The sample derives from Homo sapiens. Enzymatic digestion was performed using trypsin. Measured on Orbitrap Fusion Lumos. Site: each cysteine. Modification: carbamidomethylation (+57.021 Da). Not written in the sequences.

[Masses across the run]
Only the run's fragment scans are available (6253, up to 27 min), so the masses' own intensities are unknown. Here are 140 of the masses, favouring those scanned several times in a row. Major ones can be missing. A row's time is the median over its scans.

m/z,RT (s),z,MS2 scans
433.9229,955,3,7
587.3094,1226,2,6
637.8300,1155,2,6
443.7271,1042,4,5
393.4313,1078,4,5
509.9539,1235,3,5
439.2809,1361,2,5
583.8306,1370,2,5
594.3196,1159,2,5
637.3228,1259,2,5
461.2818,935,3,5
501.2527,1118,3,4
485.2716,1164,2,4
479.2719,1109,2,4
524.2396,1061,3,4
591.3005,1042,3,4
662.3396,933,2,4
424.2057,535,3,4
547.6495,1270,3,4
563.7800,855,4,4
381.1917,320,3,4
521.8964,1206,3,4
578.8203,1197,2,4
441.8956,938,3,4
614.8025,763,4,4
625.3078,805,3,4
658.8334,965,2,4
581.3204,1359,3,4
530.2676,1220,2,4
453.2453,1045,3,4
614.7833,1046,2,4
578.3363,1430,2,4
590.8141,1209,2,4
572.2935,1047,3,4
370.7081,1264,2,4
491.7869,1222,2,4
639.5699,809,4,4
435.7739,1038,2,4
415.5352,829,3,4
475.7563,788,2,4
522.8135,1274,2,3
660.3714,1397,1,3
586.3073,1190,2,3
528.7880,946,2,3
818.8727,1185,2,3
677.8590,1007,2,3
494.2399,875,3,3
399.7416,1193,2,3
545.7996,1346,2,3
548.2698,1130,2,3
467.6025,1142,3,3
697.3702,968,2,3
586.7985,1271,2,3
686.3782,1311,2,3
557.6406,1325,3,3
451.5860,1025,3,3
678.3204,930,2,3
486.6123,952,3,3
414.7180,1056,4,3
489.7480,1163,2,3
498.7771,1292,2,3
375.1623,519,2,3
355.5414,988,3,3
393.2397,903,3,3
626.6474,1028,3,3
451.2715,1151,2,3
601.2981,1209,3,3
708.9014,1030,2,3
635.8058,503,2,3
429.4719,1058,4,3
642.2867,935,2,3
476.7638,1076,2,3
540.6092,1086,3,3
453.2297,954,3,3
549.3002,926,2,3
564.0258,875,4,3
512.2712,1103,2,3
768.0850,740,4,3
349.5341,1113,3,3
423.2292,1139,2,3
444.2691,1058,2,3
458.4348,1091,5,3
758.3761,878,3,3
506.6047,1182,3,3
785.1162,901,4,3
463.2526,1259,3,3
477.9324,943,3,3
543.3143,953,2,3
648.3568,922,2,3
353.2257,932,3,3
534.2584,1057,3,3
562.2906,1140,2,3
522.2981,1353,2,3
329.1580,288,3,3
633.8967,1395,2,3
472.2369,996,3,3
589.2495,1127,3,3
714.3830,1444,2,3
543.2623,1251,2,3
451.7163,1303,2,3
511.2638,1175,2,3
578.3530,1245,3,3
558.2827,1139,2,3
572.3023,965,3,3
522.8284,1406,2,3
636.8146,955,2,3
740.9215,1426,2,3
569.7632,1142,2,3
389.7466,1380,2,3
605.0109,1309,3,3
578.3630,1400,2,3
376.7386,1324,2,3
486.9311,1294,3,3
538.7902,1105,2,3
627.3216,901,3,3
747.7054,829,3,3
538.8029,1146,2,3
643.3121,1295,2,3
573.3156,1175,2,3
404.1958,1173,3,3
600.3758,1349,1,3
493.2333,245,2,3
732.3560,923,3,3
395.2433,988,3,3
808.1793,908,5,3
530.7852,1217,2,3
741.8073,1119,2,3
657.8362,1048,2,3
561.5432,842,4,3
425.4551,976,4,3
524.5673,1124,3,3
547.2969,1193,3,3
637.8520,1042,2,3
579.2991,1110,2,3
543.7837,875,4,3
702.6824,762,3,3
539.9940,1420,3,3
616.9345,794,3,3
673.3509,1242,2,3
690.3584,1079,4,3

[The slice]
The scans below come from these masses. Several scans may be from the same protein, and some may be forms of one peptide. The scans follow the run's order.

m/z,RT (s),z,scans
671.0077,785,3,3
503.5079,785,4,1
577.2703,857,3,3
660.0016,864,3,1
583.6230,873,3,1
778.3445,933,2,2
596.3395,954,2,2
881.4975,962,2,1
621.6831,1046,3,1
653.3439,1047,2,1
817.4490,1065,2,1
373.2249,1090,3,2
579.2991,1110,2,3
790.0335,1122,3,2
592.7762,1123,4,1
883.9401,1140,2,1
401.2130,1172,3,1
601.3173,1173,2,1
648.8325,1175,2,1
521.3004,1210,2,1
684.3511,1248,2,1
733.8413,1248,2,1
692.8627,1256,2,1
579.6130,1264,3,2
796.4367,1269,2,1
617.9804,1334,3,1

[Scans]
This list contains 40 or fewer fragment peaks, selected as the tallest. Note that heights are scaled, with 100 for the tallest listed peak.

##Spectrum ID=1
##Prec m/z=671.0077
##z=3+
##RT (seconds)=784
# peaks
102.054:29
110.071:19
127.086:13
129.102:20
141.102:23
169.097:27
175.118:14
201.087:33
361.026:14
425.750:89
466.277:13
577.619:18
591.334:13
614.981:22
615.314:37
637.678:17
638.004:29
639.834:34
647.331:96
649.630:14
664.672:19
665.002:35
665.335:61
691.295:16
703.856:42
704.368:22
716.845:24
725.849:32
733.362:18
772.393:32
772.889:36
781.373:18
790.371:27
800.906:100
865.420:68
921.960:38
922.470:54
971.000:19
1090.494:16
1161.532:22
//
Proposed sequence: APLEGHQQQGDERVPPPR, probability 0.99
From: Y-box-binding protein 2 (YBX2, Q9Y2T7)
Ions assigned:
m/z 175.118: y1 +R
m/z 466.277: y4 +PPP
m/z 425.750: y7^2 +ERV
m/z 639.834: y11^2
m/z 703.856: y12^2 +Q
m/z 772.393: y13^2 +H
m/z 800.906: y14^2 +G
m/z 865.420: y15^2 +E
m/z 921.960: y16^2 +L
m/z 614.981: y16^3
m/z 647.331: y17^3 +P
m/z 169.097: b2 +AP
m/z 733.362: b7
m/z 1161.532: b11
m/z 141.102: a2
m/z 665.002: p-H2O^3
m/z 665.335: p-NH3^3
m/z 102.054: imm. E
m/z 110.071: imm. H
m/z 615.314: y16^3 iso1
m/z 772.889: y13^2 iso1

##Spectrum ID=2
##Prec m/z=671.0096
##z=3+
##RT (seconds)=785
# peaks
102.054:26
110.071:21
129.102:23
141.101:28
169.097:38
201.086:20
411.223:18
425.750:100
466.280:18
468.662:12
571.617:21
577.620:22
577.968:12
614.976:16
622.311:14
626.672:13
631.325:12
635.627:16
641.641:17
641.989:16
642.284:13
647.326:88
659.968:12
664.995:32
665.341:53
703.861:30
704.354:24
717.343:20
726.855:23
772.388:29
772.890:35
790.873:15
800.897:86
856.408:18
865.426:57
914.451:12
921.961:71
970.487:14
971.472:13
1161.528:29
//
The same precursor as scan 1 and at about the same time. Recurring here: that scan's y7^2, y12^2, y13^2, y14^2, y15^2, y16^2, y16^3 and y17^3.
Proposed sequence: APLEGHQQQGDERVPPPR, probability 0.90
From: Y-box-binding protein 2 (YBX2, Q9Y2T7)
Ions assigned:
m/z 466.280: y4
m/z 425.750: y7^2 +ERV
m/z 703.861: y12^2
m/z 772.388: y13^2 +H
m/z 800.897: y14^2 +G
m/z 865.426: y15^2 +E
m/z 921.961: y16^2 +L
m/z 614.976: y16^3
m/z 970.487: y17^2 +P
m/z 647.326: y17^3
m/z 169.097: b2 +AP
m/z 411.223: b4 +LE
m/z 1161.528: b11
m/z 856.408: y15-H2O^2
m/z 971.472: b9-H2O
m/z 141.101: a2
m/z 102.054: imm. E
m/z 110.071: imm. H
m/z 772.890: y13^2 iso1

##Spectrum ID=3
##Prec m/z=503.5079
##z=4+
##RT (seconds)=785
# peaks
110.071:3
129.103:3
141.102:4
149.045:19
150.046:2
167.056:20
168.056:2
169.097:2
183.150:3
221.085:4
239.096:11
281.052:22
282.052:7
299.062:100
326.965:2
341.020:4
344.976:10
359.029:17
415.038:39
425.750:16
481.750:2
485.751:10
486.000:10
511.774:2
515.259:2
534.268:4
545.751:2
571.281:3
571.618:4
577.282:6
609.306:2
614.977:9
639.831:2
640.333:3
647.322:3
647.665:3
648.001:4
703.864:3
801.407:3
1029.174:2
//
The same neutral mass as scan 1, at another charge and at about the same time. Recurring here: that scan's b2, y7^2, y11^2, y12^2, y16^3 and y17^3.
Proposed sequence: APLEGHQQQGDERVPPPR, probability 0.90
From: Y-box-binding protein 2 (YBX2, Q9Y2T7)
Ions assigned:
m/z 425.750: y7^2
m/z 511.774: y9^2 +GD
m/z 639.831: y11^2 +QQ
m/z 703.864: y12^2 +Q
m/z 515.259: y13^3 +H
m/z 534.268: y14^3 +G
m/z 577.282: y15^3 +E
m/z 614.977: y16^3 +L
m/z 647.322: y17^3 +P
m/z 485.751: y17^4
m/z 169.097: b2 +AP
m/z 141.102: a2
m/z 110.071: imm. H
m/z 486.000: y17^4 iso1

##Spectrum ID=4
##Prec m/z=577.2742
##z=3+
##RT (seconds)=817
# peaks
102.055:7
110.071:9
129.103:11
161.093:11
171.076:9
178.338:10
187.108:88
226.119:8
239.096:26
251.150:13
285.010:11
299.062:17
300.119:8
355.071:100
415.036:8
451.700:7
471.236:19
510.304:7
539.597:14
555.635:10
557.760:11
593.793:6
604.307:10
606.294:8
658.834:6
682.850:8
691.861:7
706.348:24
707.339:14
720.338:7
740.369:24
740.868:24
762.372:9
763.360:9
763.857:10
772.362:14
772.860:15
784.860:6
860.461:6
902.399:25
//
Proposed sequence: TSEPQGKVPCGEHFR selected as M+1, probability 0.60; none of these, probability 0.40
From: Protein FAM209B (FAM209B, Q5JX69), if the peptide is right
Ions assigned:
m/z 902.399: y7
m/z 451.700: y7^2
m/z 593.793: y10^2 +GKV
m/z 706.348: y12^2 +PQ
m/z 471.236: y12^3
m/z 171.076: b2-H2O
m/z 300.119: b3-H2O
m/z 161.093: a2
m/z 102.055: imm. E
m/z 110.071: imm. H

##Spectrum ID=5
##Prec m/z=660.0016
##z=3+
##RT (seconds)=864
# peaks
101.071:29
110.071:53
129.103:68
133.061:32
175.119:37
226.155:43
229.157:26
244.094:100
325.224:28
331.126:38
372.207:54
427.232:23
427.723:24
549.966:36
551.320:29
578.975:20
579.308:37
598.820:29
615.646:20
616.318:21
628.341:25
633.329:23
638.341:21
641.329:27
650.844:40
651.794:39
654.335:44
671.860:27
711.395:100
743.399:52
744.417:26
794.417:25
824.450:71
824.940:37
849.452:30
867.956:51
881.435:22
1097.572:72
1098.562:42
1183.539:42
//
Proposed sequence: DQSPEPKVPEQPVKEDR, probability 0.90
From: A-kinase anchor protein 3 (AKAP3, O75969)
Ions assigned:
m/z 175.119: y1 +R
m/z 743.399: y6
m/z 372.207: y6^2
m/z 1097.572: y9 +PEQ
m/z 598.820: y10^2 +V
m/z 711.395: y12^2 +PK
m/z 824.450: y14^2 +PE
m/z 549.966: y14^3
m/z 867.956: y15^2 +S
m/z 578.975: y15^3
m/z 244.094: b2 +DQ
m/z 331.126: b3 +S
m/z 881.435: b8
m/z 628.341: y5-H2O
m/z 427.232: y7-H2O^2
m/z 427.723: y7-NH3^2
m/z 654.335: p-NH3^3
m/z 226.155: int(PK)
m/z 325.224: int(PKV)
m/z 551.320: int(PEPKV)
m/z 101.071: imm. Q
m/z 579.308: y15^3 iso1

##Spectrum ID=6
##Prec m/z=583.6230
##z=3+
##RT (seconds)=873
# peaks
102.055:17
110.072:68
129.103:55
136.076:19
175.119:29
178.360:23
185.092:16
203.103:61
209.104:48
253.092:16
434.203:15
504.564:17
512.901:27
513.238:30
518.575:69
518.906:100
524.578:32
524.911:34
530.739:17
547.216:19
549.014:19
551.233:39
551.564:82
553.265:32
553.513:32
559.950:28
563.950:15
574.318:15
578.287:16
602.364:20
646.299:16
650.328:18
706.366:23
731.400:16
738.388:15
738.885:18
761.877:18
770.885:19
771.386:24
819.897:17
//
Proposed sequence: AHELAETEHENTVLR, probability 0.80; none of these, probability 0.20
From: Outer dense fiber protein 2 (ODF2, Q5BJF6), if the peptide is right
Ions assigned:
m/z 175.119: y1 +R
m/z 602.364: y5
m/z 731.400: y6 +E
m/z 706.366: y12^2
m/z 770.885: y13^2 +E
m/z 559.950: y14^3 +H
m/z 209.104: b2 +AH
m/z 761.877: y13-H2O^2
m/z 102.055: imm. E
m/z 110.072: imm. H
m/z 771.386: y13^2 iso1

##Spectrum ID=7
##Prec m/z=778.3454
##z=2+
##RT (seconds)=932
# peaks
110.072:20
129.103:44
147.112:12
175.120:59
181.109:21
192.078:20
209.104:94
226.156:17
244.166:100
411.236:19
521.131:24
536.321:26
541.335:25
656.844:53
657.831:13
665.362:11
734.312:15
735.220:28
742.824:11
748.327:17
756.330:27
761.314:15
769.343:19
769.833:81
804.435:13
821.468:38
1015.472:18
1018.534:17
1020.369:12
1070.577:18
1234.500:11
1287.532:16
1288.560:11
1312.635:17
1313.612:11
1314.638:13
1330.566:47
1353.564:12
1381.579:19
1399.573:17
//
Proposed sequence: unknown

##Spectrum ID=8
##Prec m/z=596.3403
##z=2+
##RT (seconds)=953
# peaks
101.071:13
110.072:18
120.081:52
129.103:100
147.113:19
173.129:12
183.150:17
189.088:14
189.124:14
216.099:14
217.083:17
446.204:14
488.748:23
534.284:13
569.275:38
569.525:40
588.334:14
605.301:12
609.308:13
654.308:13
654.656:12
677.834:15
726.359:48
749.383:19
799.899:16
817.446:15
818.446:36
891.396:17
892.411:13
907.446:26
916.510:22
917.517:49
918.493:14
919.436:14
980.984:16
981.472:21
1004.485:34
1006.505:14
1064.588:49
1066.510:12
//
Proposed sequence: KFVSEVQNLK, probability 0.75; none of these, probability 0.25
From: Protein FAM209B (FAM209B, Q5JX69), if the peptide is right
Ions assigned:
m/z 147.113: y1 +K
m/z 817.446: y7
m/z 916.510: y8 +V
m/z 818.446: b7
m/z 129.103: y1-H2O
m/z 101.071: imm. Q
m/z 120.081: imm. F

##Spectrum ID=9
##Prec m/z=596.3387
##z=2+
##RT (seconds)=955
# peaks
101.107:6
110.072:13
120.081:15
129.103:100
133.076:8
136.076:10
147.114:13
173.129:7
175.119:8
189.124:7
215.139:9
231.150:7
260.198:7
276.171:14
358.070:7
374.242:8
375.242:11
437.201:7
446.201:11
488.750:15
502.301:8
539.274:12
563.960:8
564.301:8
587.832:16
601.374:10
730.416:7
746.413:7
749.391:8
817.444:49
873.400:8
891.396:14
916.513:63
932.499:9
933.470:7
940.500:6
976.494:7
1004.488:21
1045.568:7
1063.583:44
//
Proposed sequence: KFVSEVQNLK, probability 0.99
From: Protein FAM209B (FAM209B, Q5JX69)
Ions assigned:
m/z 147.114: y1 +K
m/z 260.198: y2 +L
m/z 374.242: y3 +N
m/z 502.301: y4 +Q
m/z 601.374: y5 +V
m/z 730.416: y6 +E
m/z 817.444: y7 +S
m/z 916.513: y8 +V
m/z 1063.583: y9 +F
m/z 276.171: b2 +KF
m/z 375.242: b3 +V
m/z 932.499: b8
m/z 1045.568: b9 +L
m/z 129.103: y1-H2O
m/z 101.107: a1
m/z 587.832: p-NH3^2
m/z 120.081: imm. F

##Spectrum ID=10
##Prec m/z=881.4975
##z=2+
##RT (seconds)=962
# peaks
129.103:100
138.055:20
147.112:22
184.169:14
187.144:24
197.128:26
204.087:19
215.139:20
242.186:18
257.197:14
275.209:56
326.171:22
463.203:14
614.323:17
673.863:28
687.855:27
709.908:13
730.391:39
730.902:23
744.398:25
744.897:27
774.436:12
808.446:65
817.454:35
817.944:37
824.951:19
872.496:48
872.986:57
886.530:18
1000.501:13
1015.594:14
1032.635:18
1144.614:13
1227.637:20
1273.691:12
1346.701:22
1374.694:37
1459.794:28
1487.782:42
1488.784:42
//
Proposed sequence: LTEEEKNRLNFLKK, probability 0.99
From: Alpha-S2-casein (CSN1S2, P02663, Bos taurus), a common contaminant
Ions assigned:
m/z 147.112: y1 +K
m/z 275.209: y2 +K
m/z 1032.635: y8
m/z 709.908: y11^2 +EEK
m/z 774.436: y12^2 +E
m/z 824.951: y13^2 +T
m/z 215.139: b2 +LT
m/z 1000.501: b8
m/z 1227.637: b10 +LN
m/z 614.323: b10^2
m/z 1374.694: b11 +F
m/z 687.855: b11^2
m/z 1487.782: b12 +L
m/z 744.398: b12^2
m/z 808.446: b13^2 +K
m/z 129.103: y1-H2O
m/z 257.197: y2-H2O
m/z 1015.594: y8-NH3
m/z 197.128: b2-H2O
m/z 326.171: b3-H2O
m/z 187.144: a2
m/z 1346.701: a11
m/z 1459.794: a12
m/z 872.496: p-H2O^2
m/z 872.986: p-NH3^2
m/z 242.186: int(LK)
m/z 744.897: b12^2 iso1
m/z 1488.784: b12 iso1

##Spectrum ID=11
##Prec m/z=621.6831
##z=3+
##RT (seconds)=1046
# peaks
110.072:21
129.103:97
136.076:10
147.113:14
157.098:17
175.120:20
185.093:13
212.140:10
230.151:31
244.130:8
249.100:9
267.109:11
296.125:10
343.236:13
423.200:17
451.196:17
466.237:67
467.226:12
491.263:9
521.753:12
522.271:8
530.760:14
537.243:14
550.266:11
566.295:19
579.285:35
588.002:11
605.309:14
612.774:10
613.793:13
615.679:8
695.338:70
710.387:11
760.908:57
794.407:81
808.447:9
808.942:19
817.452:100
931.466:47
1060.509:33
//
Proposed sequence: TKLTEEEKNRLNFLK, probability 0.90
From: Alpha-S2-casein (CSN1S2, P02663, Bos taurus), a common contaminant
Ions assigned:
m/z 147.113: y1 +K
m/z 710.387: y11^2
m/z 760.908: y12^2 +T
m/z 817.452: y13^2 +L
m/z 588.002: y14^3 +K
m/z 230.151: b2 +TK
m/z 343.236: b3 +L
m/z 129.103: y1-H2O
m/z 808.447: y13-H2O^2
m/z 808.942: y13-NH3^2
m/z 212.140: b2-H2O
m/z 615.679: p-H2O^3

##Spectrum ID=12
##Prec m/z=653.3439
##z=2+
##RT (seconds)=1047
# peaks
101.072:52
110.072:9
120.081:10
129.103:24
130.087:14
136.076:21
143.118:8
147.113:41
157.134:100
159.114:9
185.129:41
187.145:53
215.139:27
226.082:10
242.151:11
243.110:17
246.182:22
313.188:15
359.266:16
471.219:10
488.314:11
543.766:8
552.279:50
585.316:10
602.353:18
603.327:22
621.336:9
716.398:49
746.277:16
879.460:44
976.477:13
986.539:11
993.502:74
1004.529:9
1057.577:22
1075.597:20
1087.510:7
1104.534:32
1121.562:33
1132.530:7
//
Proposed sequence: ALQNYNNELVK, probability 0.99
From: Microtubule nucleation factor SSNA1 (SSNA1, O43805)
Ions assigned:
m/z 147.113: y1 +K
m/z 246.182: y2 +V
m/z 359.266: y3 +L
m/z 488.314: y4 +E
m/z 602.353: y5 +N
m/z 716.398: y6 +N
m/z 879.460: y7 +Y
m/z 993.502: y8 +N
m/z 1121.562: y9 +Q
m/z 185.129: b2 +AL
m/z 313.188: b3 +Q
m/z 129.103: y1-H2O
m/z 130.087: y1-NH3
m/z 976.477: y8-NH3
m/z 1104.534: y9-NH3
m/z 552.279: y9-H2O^2
m/z 157.134: a2
m/z 242.151: int(LQ)
m/z 243.110: int(QN)
m/z 471.219: int(NNEL)
m/z 101.072: imm. Q
m/z 136.076: imm. Y

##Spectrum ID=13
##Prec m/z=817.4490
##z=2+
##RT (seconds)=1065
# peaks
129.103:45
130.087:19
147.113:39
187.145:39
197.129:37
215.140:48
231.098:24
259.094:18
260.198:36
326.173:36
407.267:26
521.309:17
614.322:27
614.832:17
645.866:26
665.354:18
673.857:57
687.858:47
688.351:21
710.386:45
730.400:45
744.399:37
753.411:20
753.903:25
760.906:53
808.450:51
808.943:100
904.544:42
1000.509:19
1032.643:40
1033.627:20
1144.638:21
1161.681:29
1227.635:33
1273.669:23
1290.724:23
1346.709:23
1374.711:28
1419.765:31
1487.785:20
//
Compared with scan 10, this peptide measures about 128.10 Da lighter. Recurring here: scan 10's b8, b10, b10^2, b11, b11^2, b12, b12^2 and y1. Moved by the same mass, divided by the ion's charge: scan 10's y8 to 904.544 (y7 here), y11^2 to 645.866 (y10^2 here), y12^2 to 710.386 (y11^2 here), y13^2 to 760.906 (y12^2 here).
Proposed sequence: LTEEEKNRLNFLK, probability 0.99
From: Alpha-S2-casein (CSN1S2, P02663, Bos taurus), a common contaminant
Ions assigned:
m/z 147.113: y1 +K
m/z 260.198: y2 +L
m/z 407.267: y3 +F
m/z 521.309: y4 +N
m/z 904.544: y7 +NRL
m/z 1032.643: y8 +K
m/z 1161.681: y9 +E
m/z 1290.724: y10 +E
m/z 645.866: y10^2
m/z 1419.765: y11 +E
m/z 710.386: y11^2
m/z 760.906: y12^2 +T
m/z 215.140: b2 +LT
m/z 1000.509: b8
m/z 1227.635: b10 +LN
m/z 614.322: b10^2
m/z 1374.711: b11 +F
m/z 687.858: b11^2
m/z 1487.785: b12 +L
m/z 744.399: b12^2
m/z 129.103: y1-H2O
m/z 130.087: y1-NH3
m/z 197.129: b2-H2O
m/z 326.173: b3-H2O
m/z 187.145: a2
m/z 1346.709: a11
m/z 808.450: p-H2O^2
m/z 808.943: p-NH3^2
m/z 231.098: int(TE)
m/z 259.094: int(EE)

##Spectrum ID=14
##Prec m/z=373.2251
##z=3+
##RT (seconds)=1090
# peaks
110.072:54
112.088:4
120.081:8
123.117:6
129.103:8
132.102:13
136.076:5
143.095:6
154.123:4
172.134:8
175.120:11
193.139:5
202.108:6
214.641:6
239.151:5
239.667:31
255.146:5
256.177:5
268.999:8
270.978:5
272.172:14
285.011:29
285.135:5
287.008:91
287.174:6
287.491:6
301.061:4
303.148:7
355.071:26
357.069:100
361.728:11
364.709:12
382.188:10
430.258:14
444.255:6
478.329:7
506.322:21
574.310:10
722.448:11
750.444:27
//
Proposed sequence: VRLHPFHVI, probability 0.98
From: Ribosomal protein uL16-like (RPL10L, Q96L21) (or a close relative)
Ions assigned:
m/z 132.102: y1 +I
m/z 256.177: b2 +VR
m/z 506.322: b4 +LH
m/z 750.444: b6 +PF
m/z 444.255: b7^2 +H
m/z 239.151: b2-NH3
m/z 478.329: a4
m/z 722.448: a6
m/z 382.188: int(HPF)
m/z 110.072: imm. H
m/z 112.088: imm. R-NH3
m/z 120.081: imm. F

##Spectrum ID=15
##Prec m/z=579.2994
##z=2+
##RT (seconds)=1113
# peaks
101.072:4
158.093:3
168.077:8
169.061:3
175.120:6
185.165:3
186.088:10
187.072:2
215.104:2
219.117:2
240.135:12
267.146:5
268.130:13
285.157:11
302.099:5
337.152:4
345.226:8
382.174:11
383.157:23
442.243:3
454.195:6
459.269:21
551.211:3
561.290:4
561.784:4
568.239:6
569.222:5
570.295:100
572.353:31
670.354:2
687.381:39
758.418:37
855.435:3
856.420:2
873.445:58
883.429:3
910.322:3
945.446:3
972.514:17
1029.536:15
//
Proposed sequence: QGVDADINGLR, probability 0.99
From: Keratin, type I cytoskeletal 9 (KRT9, P35527) (or a close relative), a common contaminant
Ions assigned:
m/z 175.120: y1 +R
m/z 345.226: y3 +GL
m/z 459.269: y4 +N
m/z 572.353: y5 +I
m/z 687.381: y6 +D
m/z 758.418: y7 +A
m/z 873.445: y8 +D
m/z 972.514: y9 +V
m/z 1029.536: y10 +G
m/z 186.088: b2 +QG
m/z 285.157: b3 +V
m/z 442.243: y4-NH3
m/z 670.354: y6-NH3
m/z 855.435: y8-H2O
m/z 856.420: y8-NH3
m/z 168.077: b2-H2O
m/z 169.061: b2-NH3
m/z 267.146: b3-H2O
m/z 268.130: b3-NH3
m/z 382.174: b4-H2O
m/z 383.157: b4-NH3
m/z 454.195: b5-NH3
m/z 568.239: b6-H2O
m/z 569.222: b6-NH3
m/z 101.072: a1
m/z 158.093: a2
m/z 570.295: p-H2O^2
m/z 187.072: int(DA)
m/z 215.104: int(VD)
m/z 302.099: int(DAD)

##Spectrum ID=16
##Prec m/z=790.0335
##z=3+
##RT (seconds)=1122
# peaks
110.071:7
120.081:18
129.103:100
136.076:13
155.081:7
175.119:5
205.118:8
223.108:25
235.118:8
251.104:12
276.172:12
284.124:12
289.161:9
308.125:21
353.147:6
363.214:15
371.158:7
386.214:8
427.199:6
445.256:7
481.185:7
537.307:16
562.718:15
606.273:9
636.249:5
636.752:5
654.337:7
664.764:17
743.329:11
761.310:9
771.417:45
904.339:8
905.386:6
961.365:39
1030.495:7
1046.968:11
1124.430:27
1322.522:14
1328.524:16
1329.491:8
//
Proposed sequence: FKPGESFGGETSNSGDPHKGFSV, probability 0.60; none of these, probability 0.40
From: A-kinase anchor protein 3 (AKAP3, O75969), if the peptide is right
Ions assigned:
m/z 205.118: y2 +SV
m/z 537.307: y5 +KGF
m/z 771.417: y7 +PH
m/z 386.214: y7^2
m/z 1030.495: y10 +SGD
m/z 1046.968: y21^2
m/z 276.172: b2 +FK
m/z 284.124: int(PGE)
m/z 363.214: int(PHK)
m/z 371.158: int(PGES)
m/z 654.337: int(PHKGFS)
m/z 110.071: imm. H
m/z 120.081: imm. F

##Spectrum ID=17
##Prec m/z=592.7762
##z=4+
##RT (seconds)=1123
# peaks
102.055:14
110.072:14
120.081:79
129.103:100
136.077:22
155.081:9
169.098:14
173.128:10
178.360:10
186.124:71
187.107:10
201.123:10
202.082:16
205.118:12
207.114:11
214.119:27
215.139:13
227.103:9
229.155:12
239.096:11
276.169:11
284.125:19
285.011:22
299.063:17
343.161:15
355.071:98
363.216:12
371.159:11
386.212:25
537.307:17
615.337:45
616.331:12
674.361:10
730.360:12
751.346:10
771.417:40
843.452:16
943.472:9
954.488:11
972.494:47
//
Proposed sequence: FKPGESFGGETSNSGDPHKGFSV, probability 0.90
From: A-kinase anchor protein 3 (AKAP3, O75969)
Ions assigned:
m/z 205.118: y2 +SV
m/z 537.307: y5 +KGF
m/z 674.361: y6 +H
m/z 771.417: y7 +P
m/z 386.212: y7^2
m/z 943.472: y9 +GD
m/z 276.169: b2 +FK
m/z 187.107: y2-H2O
m/z 751.346: y15-NH3^2
m/z 207.114: b4-NH3^2
m/z 284.125: int(PGE)
m/z 363.216: int(PHK)
m/z 371.159: int(PGES)
m/z 102.055: imm. E
m/z 110.072: imm. H
m/z 120.081: imm. F

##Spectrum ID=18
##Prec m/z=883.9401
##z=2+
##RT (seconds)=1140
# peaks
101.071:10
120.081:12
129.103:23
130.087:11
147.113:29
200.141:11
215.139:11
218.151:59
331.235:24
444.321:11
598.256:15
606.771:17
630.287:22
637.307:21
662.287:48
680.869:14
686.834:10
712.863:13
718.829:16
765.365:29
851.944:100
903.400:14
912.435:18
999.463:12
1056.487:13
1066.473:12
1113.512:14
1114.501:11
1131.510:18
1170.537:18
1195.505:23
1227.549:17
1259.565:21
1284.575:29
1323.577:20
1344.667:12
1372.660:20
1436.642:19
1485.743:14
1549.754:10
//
Proposed sequence: LNDM(ox)RQEYEQLIAK, probability 0.99
From: Keratin, type I cytoskeletal 9 (KRT9, P35527) (or a close relative), a common contaminant
Ions assigned:
m/z 147.113: y1 +K
m/z 218.151: y2 +A
m/z 331.235: y3 +I
m/z 444.321: y4 +L
m/z 712.863: y11^2
m/z 903.400: b7
m/z 1066.473: b8 +Y
m/z 1195.505: b9 +E
m/z 598.256: b9^2
m/z 1323.577: b10 +Q
m/z 662.287: b10^2
m/z 1436.642: b11 +L
m/z 718.829: b11^2
m/z 1549.754: b12 +I
m/z 129.103: y1-H2O
m/z 130.087: y1-NH3
m/z 680.869: y11-CH4SO^2
m/z 1131.510: b9-CH4SO
m/z 1259.565: b10-CH4SO
m/z 1372.660: b11-CH4SO
m/z 1485.743: b12-CH4SO
m/z 200.141: a2
m/z 851.944: p-CH4SO^2
m/z 101.071: imm. Q

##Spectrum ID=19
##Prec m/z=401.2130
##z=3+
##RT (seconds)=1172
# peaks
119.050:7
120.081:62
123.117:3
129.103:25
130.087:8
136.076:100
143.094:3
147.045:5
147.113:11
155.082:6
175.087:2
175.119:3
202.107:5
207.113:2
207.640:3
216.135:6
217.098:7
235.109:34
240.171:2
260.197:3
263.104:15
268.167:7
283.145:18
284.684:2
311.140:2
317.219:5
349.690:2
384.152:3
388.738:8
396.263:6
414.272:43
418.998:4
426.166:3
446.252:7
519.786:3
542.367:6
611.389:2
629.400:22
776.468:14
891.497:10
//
Proposed sequence: YFDFSKPGIK, probability 0.99
From: Spermatogenesis-associated protein 32 (SPATA32, Q96LK8)
Ions assigned:
m/z 147.113: y1 +K
m/z 260.197: y2 +I
m/z 317.219: y3 +G
m/z 414.272: y4 +P
m/z 207.640: y4^2
m/z 542.367: y5 +K
m/z 629.400: y6 +S
m/z 776.468: y7 +F
m/z 388.738: y7^2
m/z 891.497: y8 +D
m/z 446.252: y8^2
m/z 519.786: y9^2 +F
m/z 311.140: b2 +YF
m/z 426.166: b3 +D
m/z 129.103: y1-H2O
m/z 130.087: y1-NH3
m/z 396.263: y4-H2O
m/z 611.389: y6-H2O
m/z 283.145: a2
m/z 155.082: int(PG)
m/z 207.113: int(FS-CO)
m/z 216.135: int(SK)
m/z 217.098: int(FS-H2O)
m/z 235.109: int(FS)
m/z 263.104: int(FD)
m/z 268.167: int(PGI)
m/z 120.081: imm. F
m/z 136.076: imm. Y

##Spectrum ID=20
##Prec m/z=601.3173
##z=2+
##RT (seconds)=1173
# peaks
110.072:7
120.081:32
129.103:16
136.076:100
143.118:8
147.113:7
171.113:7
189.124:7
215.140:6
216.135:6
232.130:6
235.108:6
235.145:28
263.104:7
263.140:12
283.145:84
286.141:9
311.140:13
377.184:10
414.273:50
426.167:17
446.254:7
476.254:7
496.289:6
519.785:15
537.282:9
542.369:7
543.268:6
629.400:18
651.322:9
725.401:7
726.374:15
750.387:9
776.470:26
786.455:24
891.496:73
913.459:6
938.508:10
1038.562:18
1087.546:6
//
The same neutral mass as scan 19, at another charge and at about the same time. Shared peaks include that scan's y1, y4, y5, y6, y7, y8, y8^2 and y9^2.
Proposed sequence: YFDFSKPGIK, probability 0.99
From: Spermatogenesis-associated protein 32 (SPATA32, Q96LK8)
Ions assigned:
m/z 147.113: y1 +K
m/z 414.273: y4 +PGI
m/z 542.369: y5 +K
m/z 629.400: y6 +S
m/z 776.470: y7 +F
m/z 891.496: y8 +D
m/z 446.254: y8^2
m/z 1038.562: y9 +F
m/z 519.785: y9^2
m/z 311.140: b2 +YF
m/z 426.167: b3 +D
m/z 129.103: y1-H2O
m/z 283.145: a2
m/z 143.118: int(GI-CO)
m/z 171.113: int(GI)
m/z 216.135: int(SK)
m/z 235.108: int(FS)
m/z 263.104: int(FD)
m/z 120.081: imm. F
m/z 136.076: imm. Y

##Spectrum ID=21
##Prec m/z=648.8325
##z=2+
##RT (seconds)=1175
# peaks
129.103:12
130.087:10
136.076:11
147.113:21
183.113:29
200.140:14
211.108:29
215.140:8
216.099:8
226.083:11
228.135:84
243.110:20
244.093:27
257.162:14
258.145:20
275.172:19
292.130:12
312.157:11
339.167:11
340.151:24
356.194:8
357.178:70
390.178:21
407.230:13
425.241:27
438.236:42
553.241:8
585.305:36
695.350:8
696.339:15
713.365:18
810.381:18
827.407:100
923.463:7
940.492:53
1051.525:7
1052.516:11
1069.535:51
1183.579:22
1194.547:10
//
Proposed sequence: LNEINQFYQK, probability 0.99
From: Alpha-S2-casein (CSN1S2, P02663, Bos taurus), a common contaminant
Ions assigned:
m/z 147.113: y1 +K
m/z 275.172: y2 +Q
m/z 438.236: y3 +Y
m/z 585.305: y4 +F
m/z 713.365: y5 +Q
m/z 827.407: y6 +N
m/z 940.492: y7 +I
m/z 1069.535: y8 +E
m/z 1183.579: y9 +N
m/z 228.135: b2 +LN
m/z 357.178: b3 +E
m/z 129.103: y1-H2O
m/z 130.087: y1-NH3
m/z 257.162: y2-H2O
m/z 258.145: y2-NH3
m/z 696.339: y5-NH3
m/z 810.381: y6-NH3
m/z 923.463: y7-NH3
m/z 1051.525: y8-H2O
m/z 1052.516: y8-NH3
m/z 211.108: b2-NH3
m/z 339.167: b3-H2O
m/z 340.151: b3-NH3
m/z 200.140: a2
m/z 216.099: int(NE-CO)
m/z 226.083: int(NE-H2O)
m/z 243.110: int(NQ)
m/z 244.093: int(NE)
m/z 292.130: int(YQ)
m/z 356.194: int(INQ)
m/z 390.178: int(NQF)
m/z 553.241: int(NQFY)
m/z 136.076: imm. Y

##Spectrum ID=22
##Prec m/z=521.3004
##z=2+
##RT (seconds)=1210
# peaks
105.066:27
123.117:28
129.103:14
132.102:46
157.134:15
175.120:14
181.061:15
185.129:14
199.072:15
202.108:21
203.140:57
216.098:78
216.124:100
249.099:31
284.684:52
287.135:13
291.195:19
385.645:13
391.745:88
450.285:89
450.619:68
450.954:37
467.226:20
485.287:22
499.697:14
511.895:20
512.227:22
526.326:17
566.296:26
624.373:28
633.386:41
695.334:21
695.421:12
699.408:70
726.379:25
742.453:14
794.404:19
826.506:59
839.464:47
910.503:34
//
Proposed sequence: SQADKPVLAI, probability 0.99
From: Y-box-binding protein 2 (YBX2, Q9Y2T7)
Ions assigned:
m/z 132.102: y1 +I
m/z 203.140: y2 +A
m/z 826.506: y8
m/z 216.098: b2 +SQ
m/z 287.135: b3 +A
m/z 726.379: b7
m/z 839.464: b8 +L
m/z 910.503: b9 +A
m/z 185.129: y2-H2O
m/z 199.072: b2-NH3

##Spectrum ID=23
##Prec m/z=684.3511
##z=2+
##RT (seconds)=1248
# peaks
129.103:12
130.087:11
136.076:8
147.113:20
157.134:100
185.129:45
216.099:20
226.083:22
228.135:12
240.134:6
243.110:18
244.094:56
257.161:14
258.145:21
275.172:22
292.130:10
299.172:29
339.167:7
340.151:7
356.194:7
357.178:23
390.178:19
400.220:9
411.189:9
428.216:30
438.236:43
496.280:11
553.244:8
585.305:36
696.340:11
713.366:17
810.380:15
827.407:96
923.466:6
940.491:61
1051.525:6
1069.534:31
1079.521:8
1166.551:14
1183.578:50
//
Relative to scan 21, the neutral mass is about 71.04 Da heavier. Recurring here: scan 21's y2, y3, y4, y5, y6, y7, y8 and y9. Moved by the same mass: scan 21's b2 to 299.172 (b3 here), b3 to 428.216 (b4 here).
Proposed sequence: ALNEINQFYQK, probability 0.99
From: Alpha-S2-casein (CSN1S2, P02663, Bos taurus), a common contaminant
Ions assigned:
m/z 147.113: y1 +K
m/z 275.172: y2 +Q
m/z 438.236: y3 +Y
m/z 585.305: y4 +F
m/z 713.366: y5 +Q
m/z 827.407: y6 +N
m/z 940.491: y7 +I
m/z 1069.534: y8 +E
m/z 1183.578: y9 +N
m/z 185.129: b2 +AL
m/z 299.172: b3 +N
m/z 428.216: b4 +E
m/z 129.103: y1-H2O
m/z 130.087: y1-NH3
m/z 257.161: y2-H2O
m/z 258.145: y2-NH3
m/z 696.340: y5-NH3
m/z 810.380: y6-NH3
m/z 923.466: y7-NH3
m/z 1051.525: y8-H2O
m/z 1166.551: y9-NH3
m/z 411.189: b4-NH3
m/z 157.134: a2
m/z 400.220: a4
m/z 216.099: int(NE-CO)
m/z 226.083: int(NE-H2O)
m/z 228.135: int(LN)
m/z 243.110: int(NQ)
m/z 244.094: int(NE)
m/z 292.130: int(YQ)
m/z 339.167: int(LNE-H2O)
m/z 356.194: int(INQ)
m/z 357.178: int(LNE)
m/z 390.178: int(NQF)
m/z 553.244: int(NQFY)
m/z 136.076: imm. Y

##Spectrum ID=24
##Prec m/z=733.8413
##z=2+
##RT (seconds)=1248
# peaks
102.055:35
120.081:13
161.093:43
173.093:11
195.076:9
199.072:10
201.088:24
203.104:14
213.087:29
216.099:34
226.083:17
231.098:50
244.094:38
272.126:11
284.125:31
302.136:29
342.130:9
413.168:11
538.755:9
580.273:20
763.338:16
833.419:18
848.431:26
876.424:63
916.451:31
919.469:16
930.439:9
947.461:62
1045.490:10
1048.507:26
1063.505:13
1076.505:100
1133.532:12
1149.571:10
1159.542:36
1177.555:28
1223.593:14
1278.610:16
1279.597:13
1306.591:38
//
Proposed sequence: NEFDRTIAETEAA, probability 0.99
From: Microtubule nucleation factor SSNA1 (SSNA1, O43805)
Ions assigned:
m/z 161.093: y2 +AA
m/z 1223.593: y11
m/z 244.094: b2 +NE
m/z 763.338: b6
m/z 876.424: b7 +I
m/z 947.461: b8 +A
m/z 1076.505: b9 +E
m/z 538.755: b9^2
m/z 1177.555: b10 +T
m/z 1306.591: b11 +E
m/z 272.126: y3-H2O
m/z 226.083: b2-H2O
m/z 930.439: b8-NH3
m/z 1159.542: b10-H2O
m/z 580.273: b10-H2O^2
m/z 216.099: a2
m/z 848.431: a7
m/z 919.469: a8
m/z 1048.507: a9
m/z 173.093: int(AE-CO)
m/z 201.088: int(AE)
m/z 203.104: int(ET-CO)
m/z 213.087: int(ET-H2O)
m/z 231.098: int(ET)
m/z 284.125: int(AET-H2O)
m/z 302.136: int(AET)
m/z 102.055: imm. E
m/z 120.081: imm. F

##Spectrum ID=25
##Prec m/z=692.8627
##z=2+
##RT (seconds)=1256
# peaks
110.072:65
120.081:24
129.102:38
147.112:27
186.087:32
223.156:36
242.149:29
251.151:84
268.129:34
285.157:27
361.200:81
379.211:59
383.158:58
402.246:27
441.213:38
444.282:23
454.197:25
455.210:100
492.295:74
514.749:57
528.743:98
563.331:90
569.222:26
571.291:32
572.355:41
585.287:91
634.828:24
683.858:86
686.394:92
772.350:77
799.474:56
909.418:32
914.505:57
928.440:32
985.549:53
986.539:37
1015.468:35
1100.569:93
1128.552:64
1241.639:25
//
Compared with scan 15, this peptide measures about 227.13 Da heavier. Shared peaks include that scan's b2 and b3. Moved by the same mass: that scan's y1 to 402.246 (y3 here), y3 to 572.355 (y5 here), y4 to 686.394 (y6 here), y5 to 799.474 (y7 here), y6 to 914.505 (y8 here).
Proposed sequence: QGVDADINGLRQV, probability 0.99
From: Keratin, type I cytoskeletal 9 (KRT9, P35527) (or a close relative), a common contaminant
Ions assigned:
m/z 402.246: y3 +RQV
m/z 572.355: y5 +GL
m/z 686.394: y6 +N
m/z 799.474: y7 +I
m/z 914.505: y8 +D
m/z 985.549: y9 +A
m/z 1100.569: y10 +D
m/z 186.087: b2 +QG
m/z 285.157: b3 +V
m/z 268.129: b3-NH3
m/z 383.158: b4-NH3
m/z 454.197: b5-NH3
m/z 569.222: b6-NH3
m/z 683.858: p-H2O^2

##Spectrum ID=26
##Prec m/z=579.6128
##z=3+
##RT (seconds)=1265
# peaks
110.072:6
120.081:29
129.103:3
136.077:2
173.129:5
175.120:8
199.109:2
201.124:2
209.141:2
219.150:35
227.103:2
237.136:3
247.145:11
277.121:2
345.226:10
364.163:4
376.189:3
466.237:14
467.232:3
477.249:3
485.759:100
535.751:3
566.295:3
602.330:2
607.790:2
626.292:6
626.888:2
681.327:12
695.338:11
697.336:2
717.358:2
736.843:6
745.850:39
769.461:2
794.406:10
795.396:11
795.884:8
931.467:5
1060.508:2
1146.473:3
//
Proposed sequence: FVEFEDPRDAADAVR, probability 0.99
From: Serine/arginine-rich splicing factor 3 (SRSF3, P84103)
Ions assigned:
m/z 175.120: y1 +R
m/z 345.226: y3 +AV
m/z 602.330: y6 +AAD
m/z 717.358: y7 +D
m/z 485.759: y9^2 +PR
m/z 607.790: y11^2 +ED
m/z 681.327: y12^2 +F
m/z 745.850: y13^2 +E
m/z 795.396: y14^2 +V
m/z 247.145: b2 +FV
m/z 376.189: b3 +E
m/z 477.249: y9-NH3^2
m/z 736.843: y13-H2O^2
m/z 219.150: a2
m/z 277.121: int(EF)
m/z 626.292: int(PRDAAD)
m/z 120.081: imm. F

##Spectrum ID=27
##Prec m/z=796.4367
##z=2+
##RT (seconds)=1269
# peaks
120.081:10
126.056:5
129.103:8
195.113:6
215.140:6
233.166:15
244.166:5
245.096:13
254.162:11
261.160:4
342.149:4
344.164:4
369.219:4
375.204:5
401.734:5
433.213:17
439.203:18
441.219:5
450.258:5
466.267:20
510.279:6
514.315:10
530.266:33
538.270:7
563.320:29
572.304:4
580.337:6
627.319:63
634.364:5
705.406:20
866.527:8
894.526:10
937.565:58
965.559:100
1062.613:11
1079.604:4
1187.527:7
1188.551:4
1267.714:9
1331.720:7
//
Proposed sequence: FIPRPPSVAPPPM(ox)VA, probability 0.85; none of these, probability 0.15
From: Y-box-binding protein 2 (YBX2, Q9Y2T7)
Ions assigned:
m/z 433.213: y4
m/z 530.266: y5 +P
m/z 627.319: y6 +P
m/z 1331.720: y13
m/z 261.160: b2 +FI
m/z 514.315: b4 +PR
m/z 894.526: b8
m/z 965.559: b9 +A
m/z 1062.613: b10 +P
m/z 580.337: b11^2 +P
m/z 466.267: y5-CH4SO
m/z 563.320: y6-CH4SO
m/z 1267.714: y13-CH4SO
m/z 233.166: a2
m/z 866.527: a8
m/z 937.565: a9
m/z 195.113: int(PP)
m/z 245.096: int(PM(ox))
m/z 254.162: int(PR)
m/z 342.149: int(PPM(ox))
m/z 344.164: int(PM(ox)V)
m/z 439.203: int(PPPM(ox))
m/z 441.219: int(PPM(ox)V)
m/z 538.270: int(PPPM(ox)V)
m/z 120.081: imm. F

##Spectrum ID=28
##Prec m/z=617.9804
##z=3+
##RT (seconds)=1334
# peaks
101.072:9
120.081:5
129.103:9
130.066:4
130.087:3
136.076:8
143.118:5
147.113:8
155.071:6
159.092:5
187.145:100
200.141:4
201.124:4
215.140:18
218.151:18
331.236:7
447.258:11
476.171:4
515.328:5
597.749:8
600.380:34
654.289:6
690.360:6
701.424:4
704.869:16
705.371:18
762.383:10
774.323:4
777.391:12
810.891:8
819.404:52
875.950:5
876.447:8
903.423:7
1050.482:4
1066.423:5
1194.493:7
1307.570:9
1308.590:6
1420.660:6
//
Against scan 18, this peptide measures about 85.05 Da heavier. Shared peaks include scan 18's y1, y2 and y3.
Proposed sequence: TLNDMRQEYEQLIAK, probability 0.99
From: Keratin, type I cytoskeletal 9 (KRT9, P35527) (or a close relative), a common contaminant
Ions assigned:
m/z 147.113: y1 +K
m/z 218.151: y2 +A
m/z 331.236: y3 +I
m/z 701.424: y6 +EQL
m/z 704.869: y11^2
m/z 762.383: y12^2 +D
m/z 819.404: y13^2 +N
m/z 875.950: y14^2 +L
m/z 215.140: b2 +TL
m/z 129.103: y1-H2O
m/z 130.087: y1-NH3
m/z 200.141: y2-H2O
m/z 201.124: y2-NH3
m/z 810.891: y13-NH3^2
m/z 187.145: a2
m/z 101.072: imm. Q
m/z 136.076: imm. Y
m/z 705.371: y11^2 iso1
m/z 876.447: y14^2 iso1

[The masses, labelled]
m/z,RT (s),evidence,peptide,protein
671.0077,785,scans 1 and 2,APLEGHQQQGDERVPPPR,YBX2
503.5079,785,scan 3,APLEGHQQQGDERVPPPR,YBX2
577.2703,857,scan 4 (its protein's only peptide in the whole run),TSEPQGKVPCGEHFR selected as M+1 (uncertain),"FAM209B, if the peptide is right (rests on one peptide)"
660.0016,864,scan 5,DQSPEPKVPEQPVKEDR,AKAP3
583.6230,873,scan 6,AHELAETEHENTVLR (uncertain),"ODF2, if the peptide is right"
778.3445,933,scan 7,unlabelled,-
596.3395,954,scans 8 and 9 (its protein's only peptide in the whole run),KFVSEVQNLK,FAM209B (rests on one peptide)
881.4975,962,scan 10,LTEEEKNRLNFLKK,"CSN1S2 of Bos taurus, a contaminant"
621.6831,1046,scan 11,TKLTEEEKNRLNFLK,"CSN1S2 of Bos taurus, a contaminant"
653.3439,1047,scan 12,ALQNYNNELVK,SSNA1
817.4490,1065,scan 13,LTEEEKNRLNFLK,"CSN1S2 of Bos taurus, a contaminant"
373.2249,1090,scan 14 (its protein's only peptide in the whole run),VRLHPFHVI,RPL10L (or a close relative) (rests on one peptide)
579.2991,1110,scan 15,QGVDADINGLR,"KRT9 (or a close relative), a contaminant"
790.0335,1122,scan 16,FKPGESFGGETSNSGDPHKGFSV (uncertain),"AKAP3, if the peptide is right"
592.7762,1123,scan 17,FKPGESFGGETSNSGDPHKGFSV,AKAP3
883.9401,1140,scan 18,LNDM(ox)RQEYEQLIAK,"KRT9 (or a close relative), a contaminant"
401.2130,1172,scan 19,YFDFSKPGIK,SPATA32
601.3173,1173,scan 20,YFDFSKPGIK,SPATA32
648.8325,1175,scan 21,LNEINQFYQK,"CSN1S2 of Bos taurus, a contaminant"
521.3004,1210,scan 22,SQADKPVLAI,YBX2
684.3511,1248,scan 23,ALNEINQFYQK,"CSN1S2 of Bos taurus, a contaminant"
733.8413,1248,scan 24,NEFDRTIAETEAA,SSNA1
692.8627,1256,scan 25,QGVDADINGLRQV,"KRT9 (or a close relative), a contaminant"
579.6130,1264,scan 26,FVEFEDPRDAADAVR,SRSF3
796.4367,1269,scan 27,FIPRPPSVAPPPM(ox)VA,YBX2
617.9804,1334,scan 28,TLNDMRQEYEQLIAK,"KRT9 (or a close relative), a contaminant"

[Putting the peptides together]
- Scans 1, 2, 3, 22 and 27: 3 peptides of Y-box-binding protein 2 (YBX2, Q9Y2T7). These scans cover residues 83-92, 183-197 and 259-276 of its 364 residues.
- Scans 5 and 17: 2 peptides of A-kinase anchor protein 3 (AKAP3, O75969). These scans cover residues 61-83 and 610-626 of its 853 residues. Scan 16 may belong here too.
- Scans 10, 11, 13, 21 and 23: 5 peptides of Alpha-S2-casein (CSN1S2, P02663, Bos taurus), a common contaminant. These scans cover residues 96-106 and 166-181 of its 222 residues.
- Scans 12 and 24: 2 peptides of Microtubule nucleation factor SSNA1 (SSNA1, O43805). These scans cover residues 7-17 and 69-81 of its 119 residues.
- Scans 15, 18, 25 and 28: 4 peptides of Keratin, type I cytoskeletal 9 (KRT9, P35527), a common contaminant. These scans cover residues 251-263 and 322-336 of its 623 residues.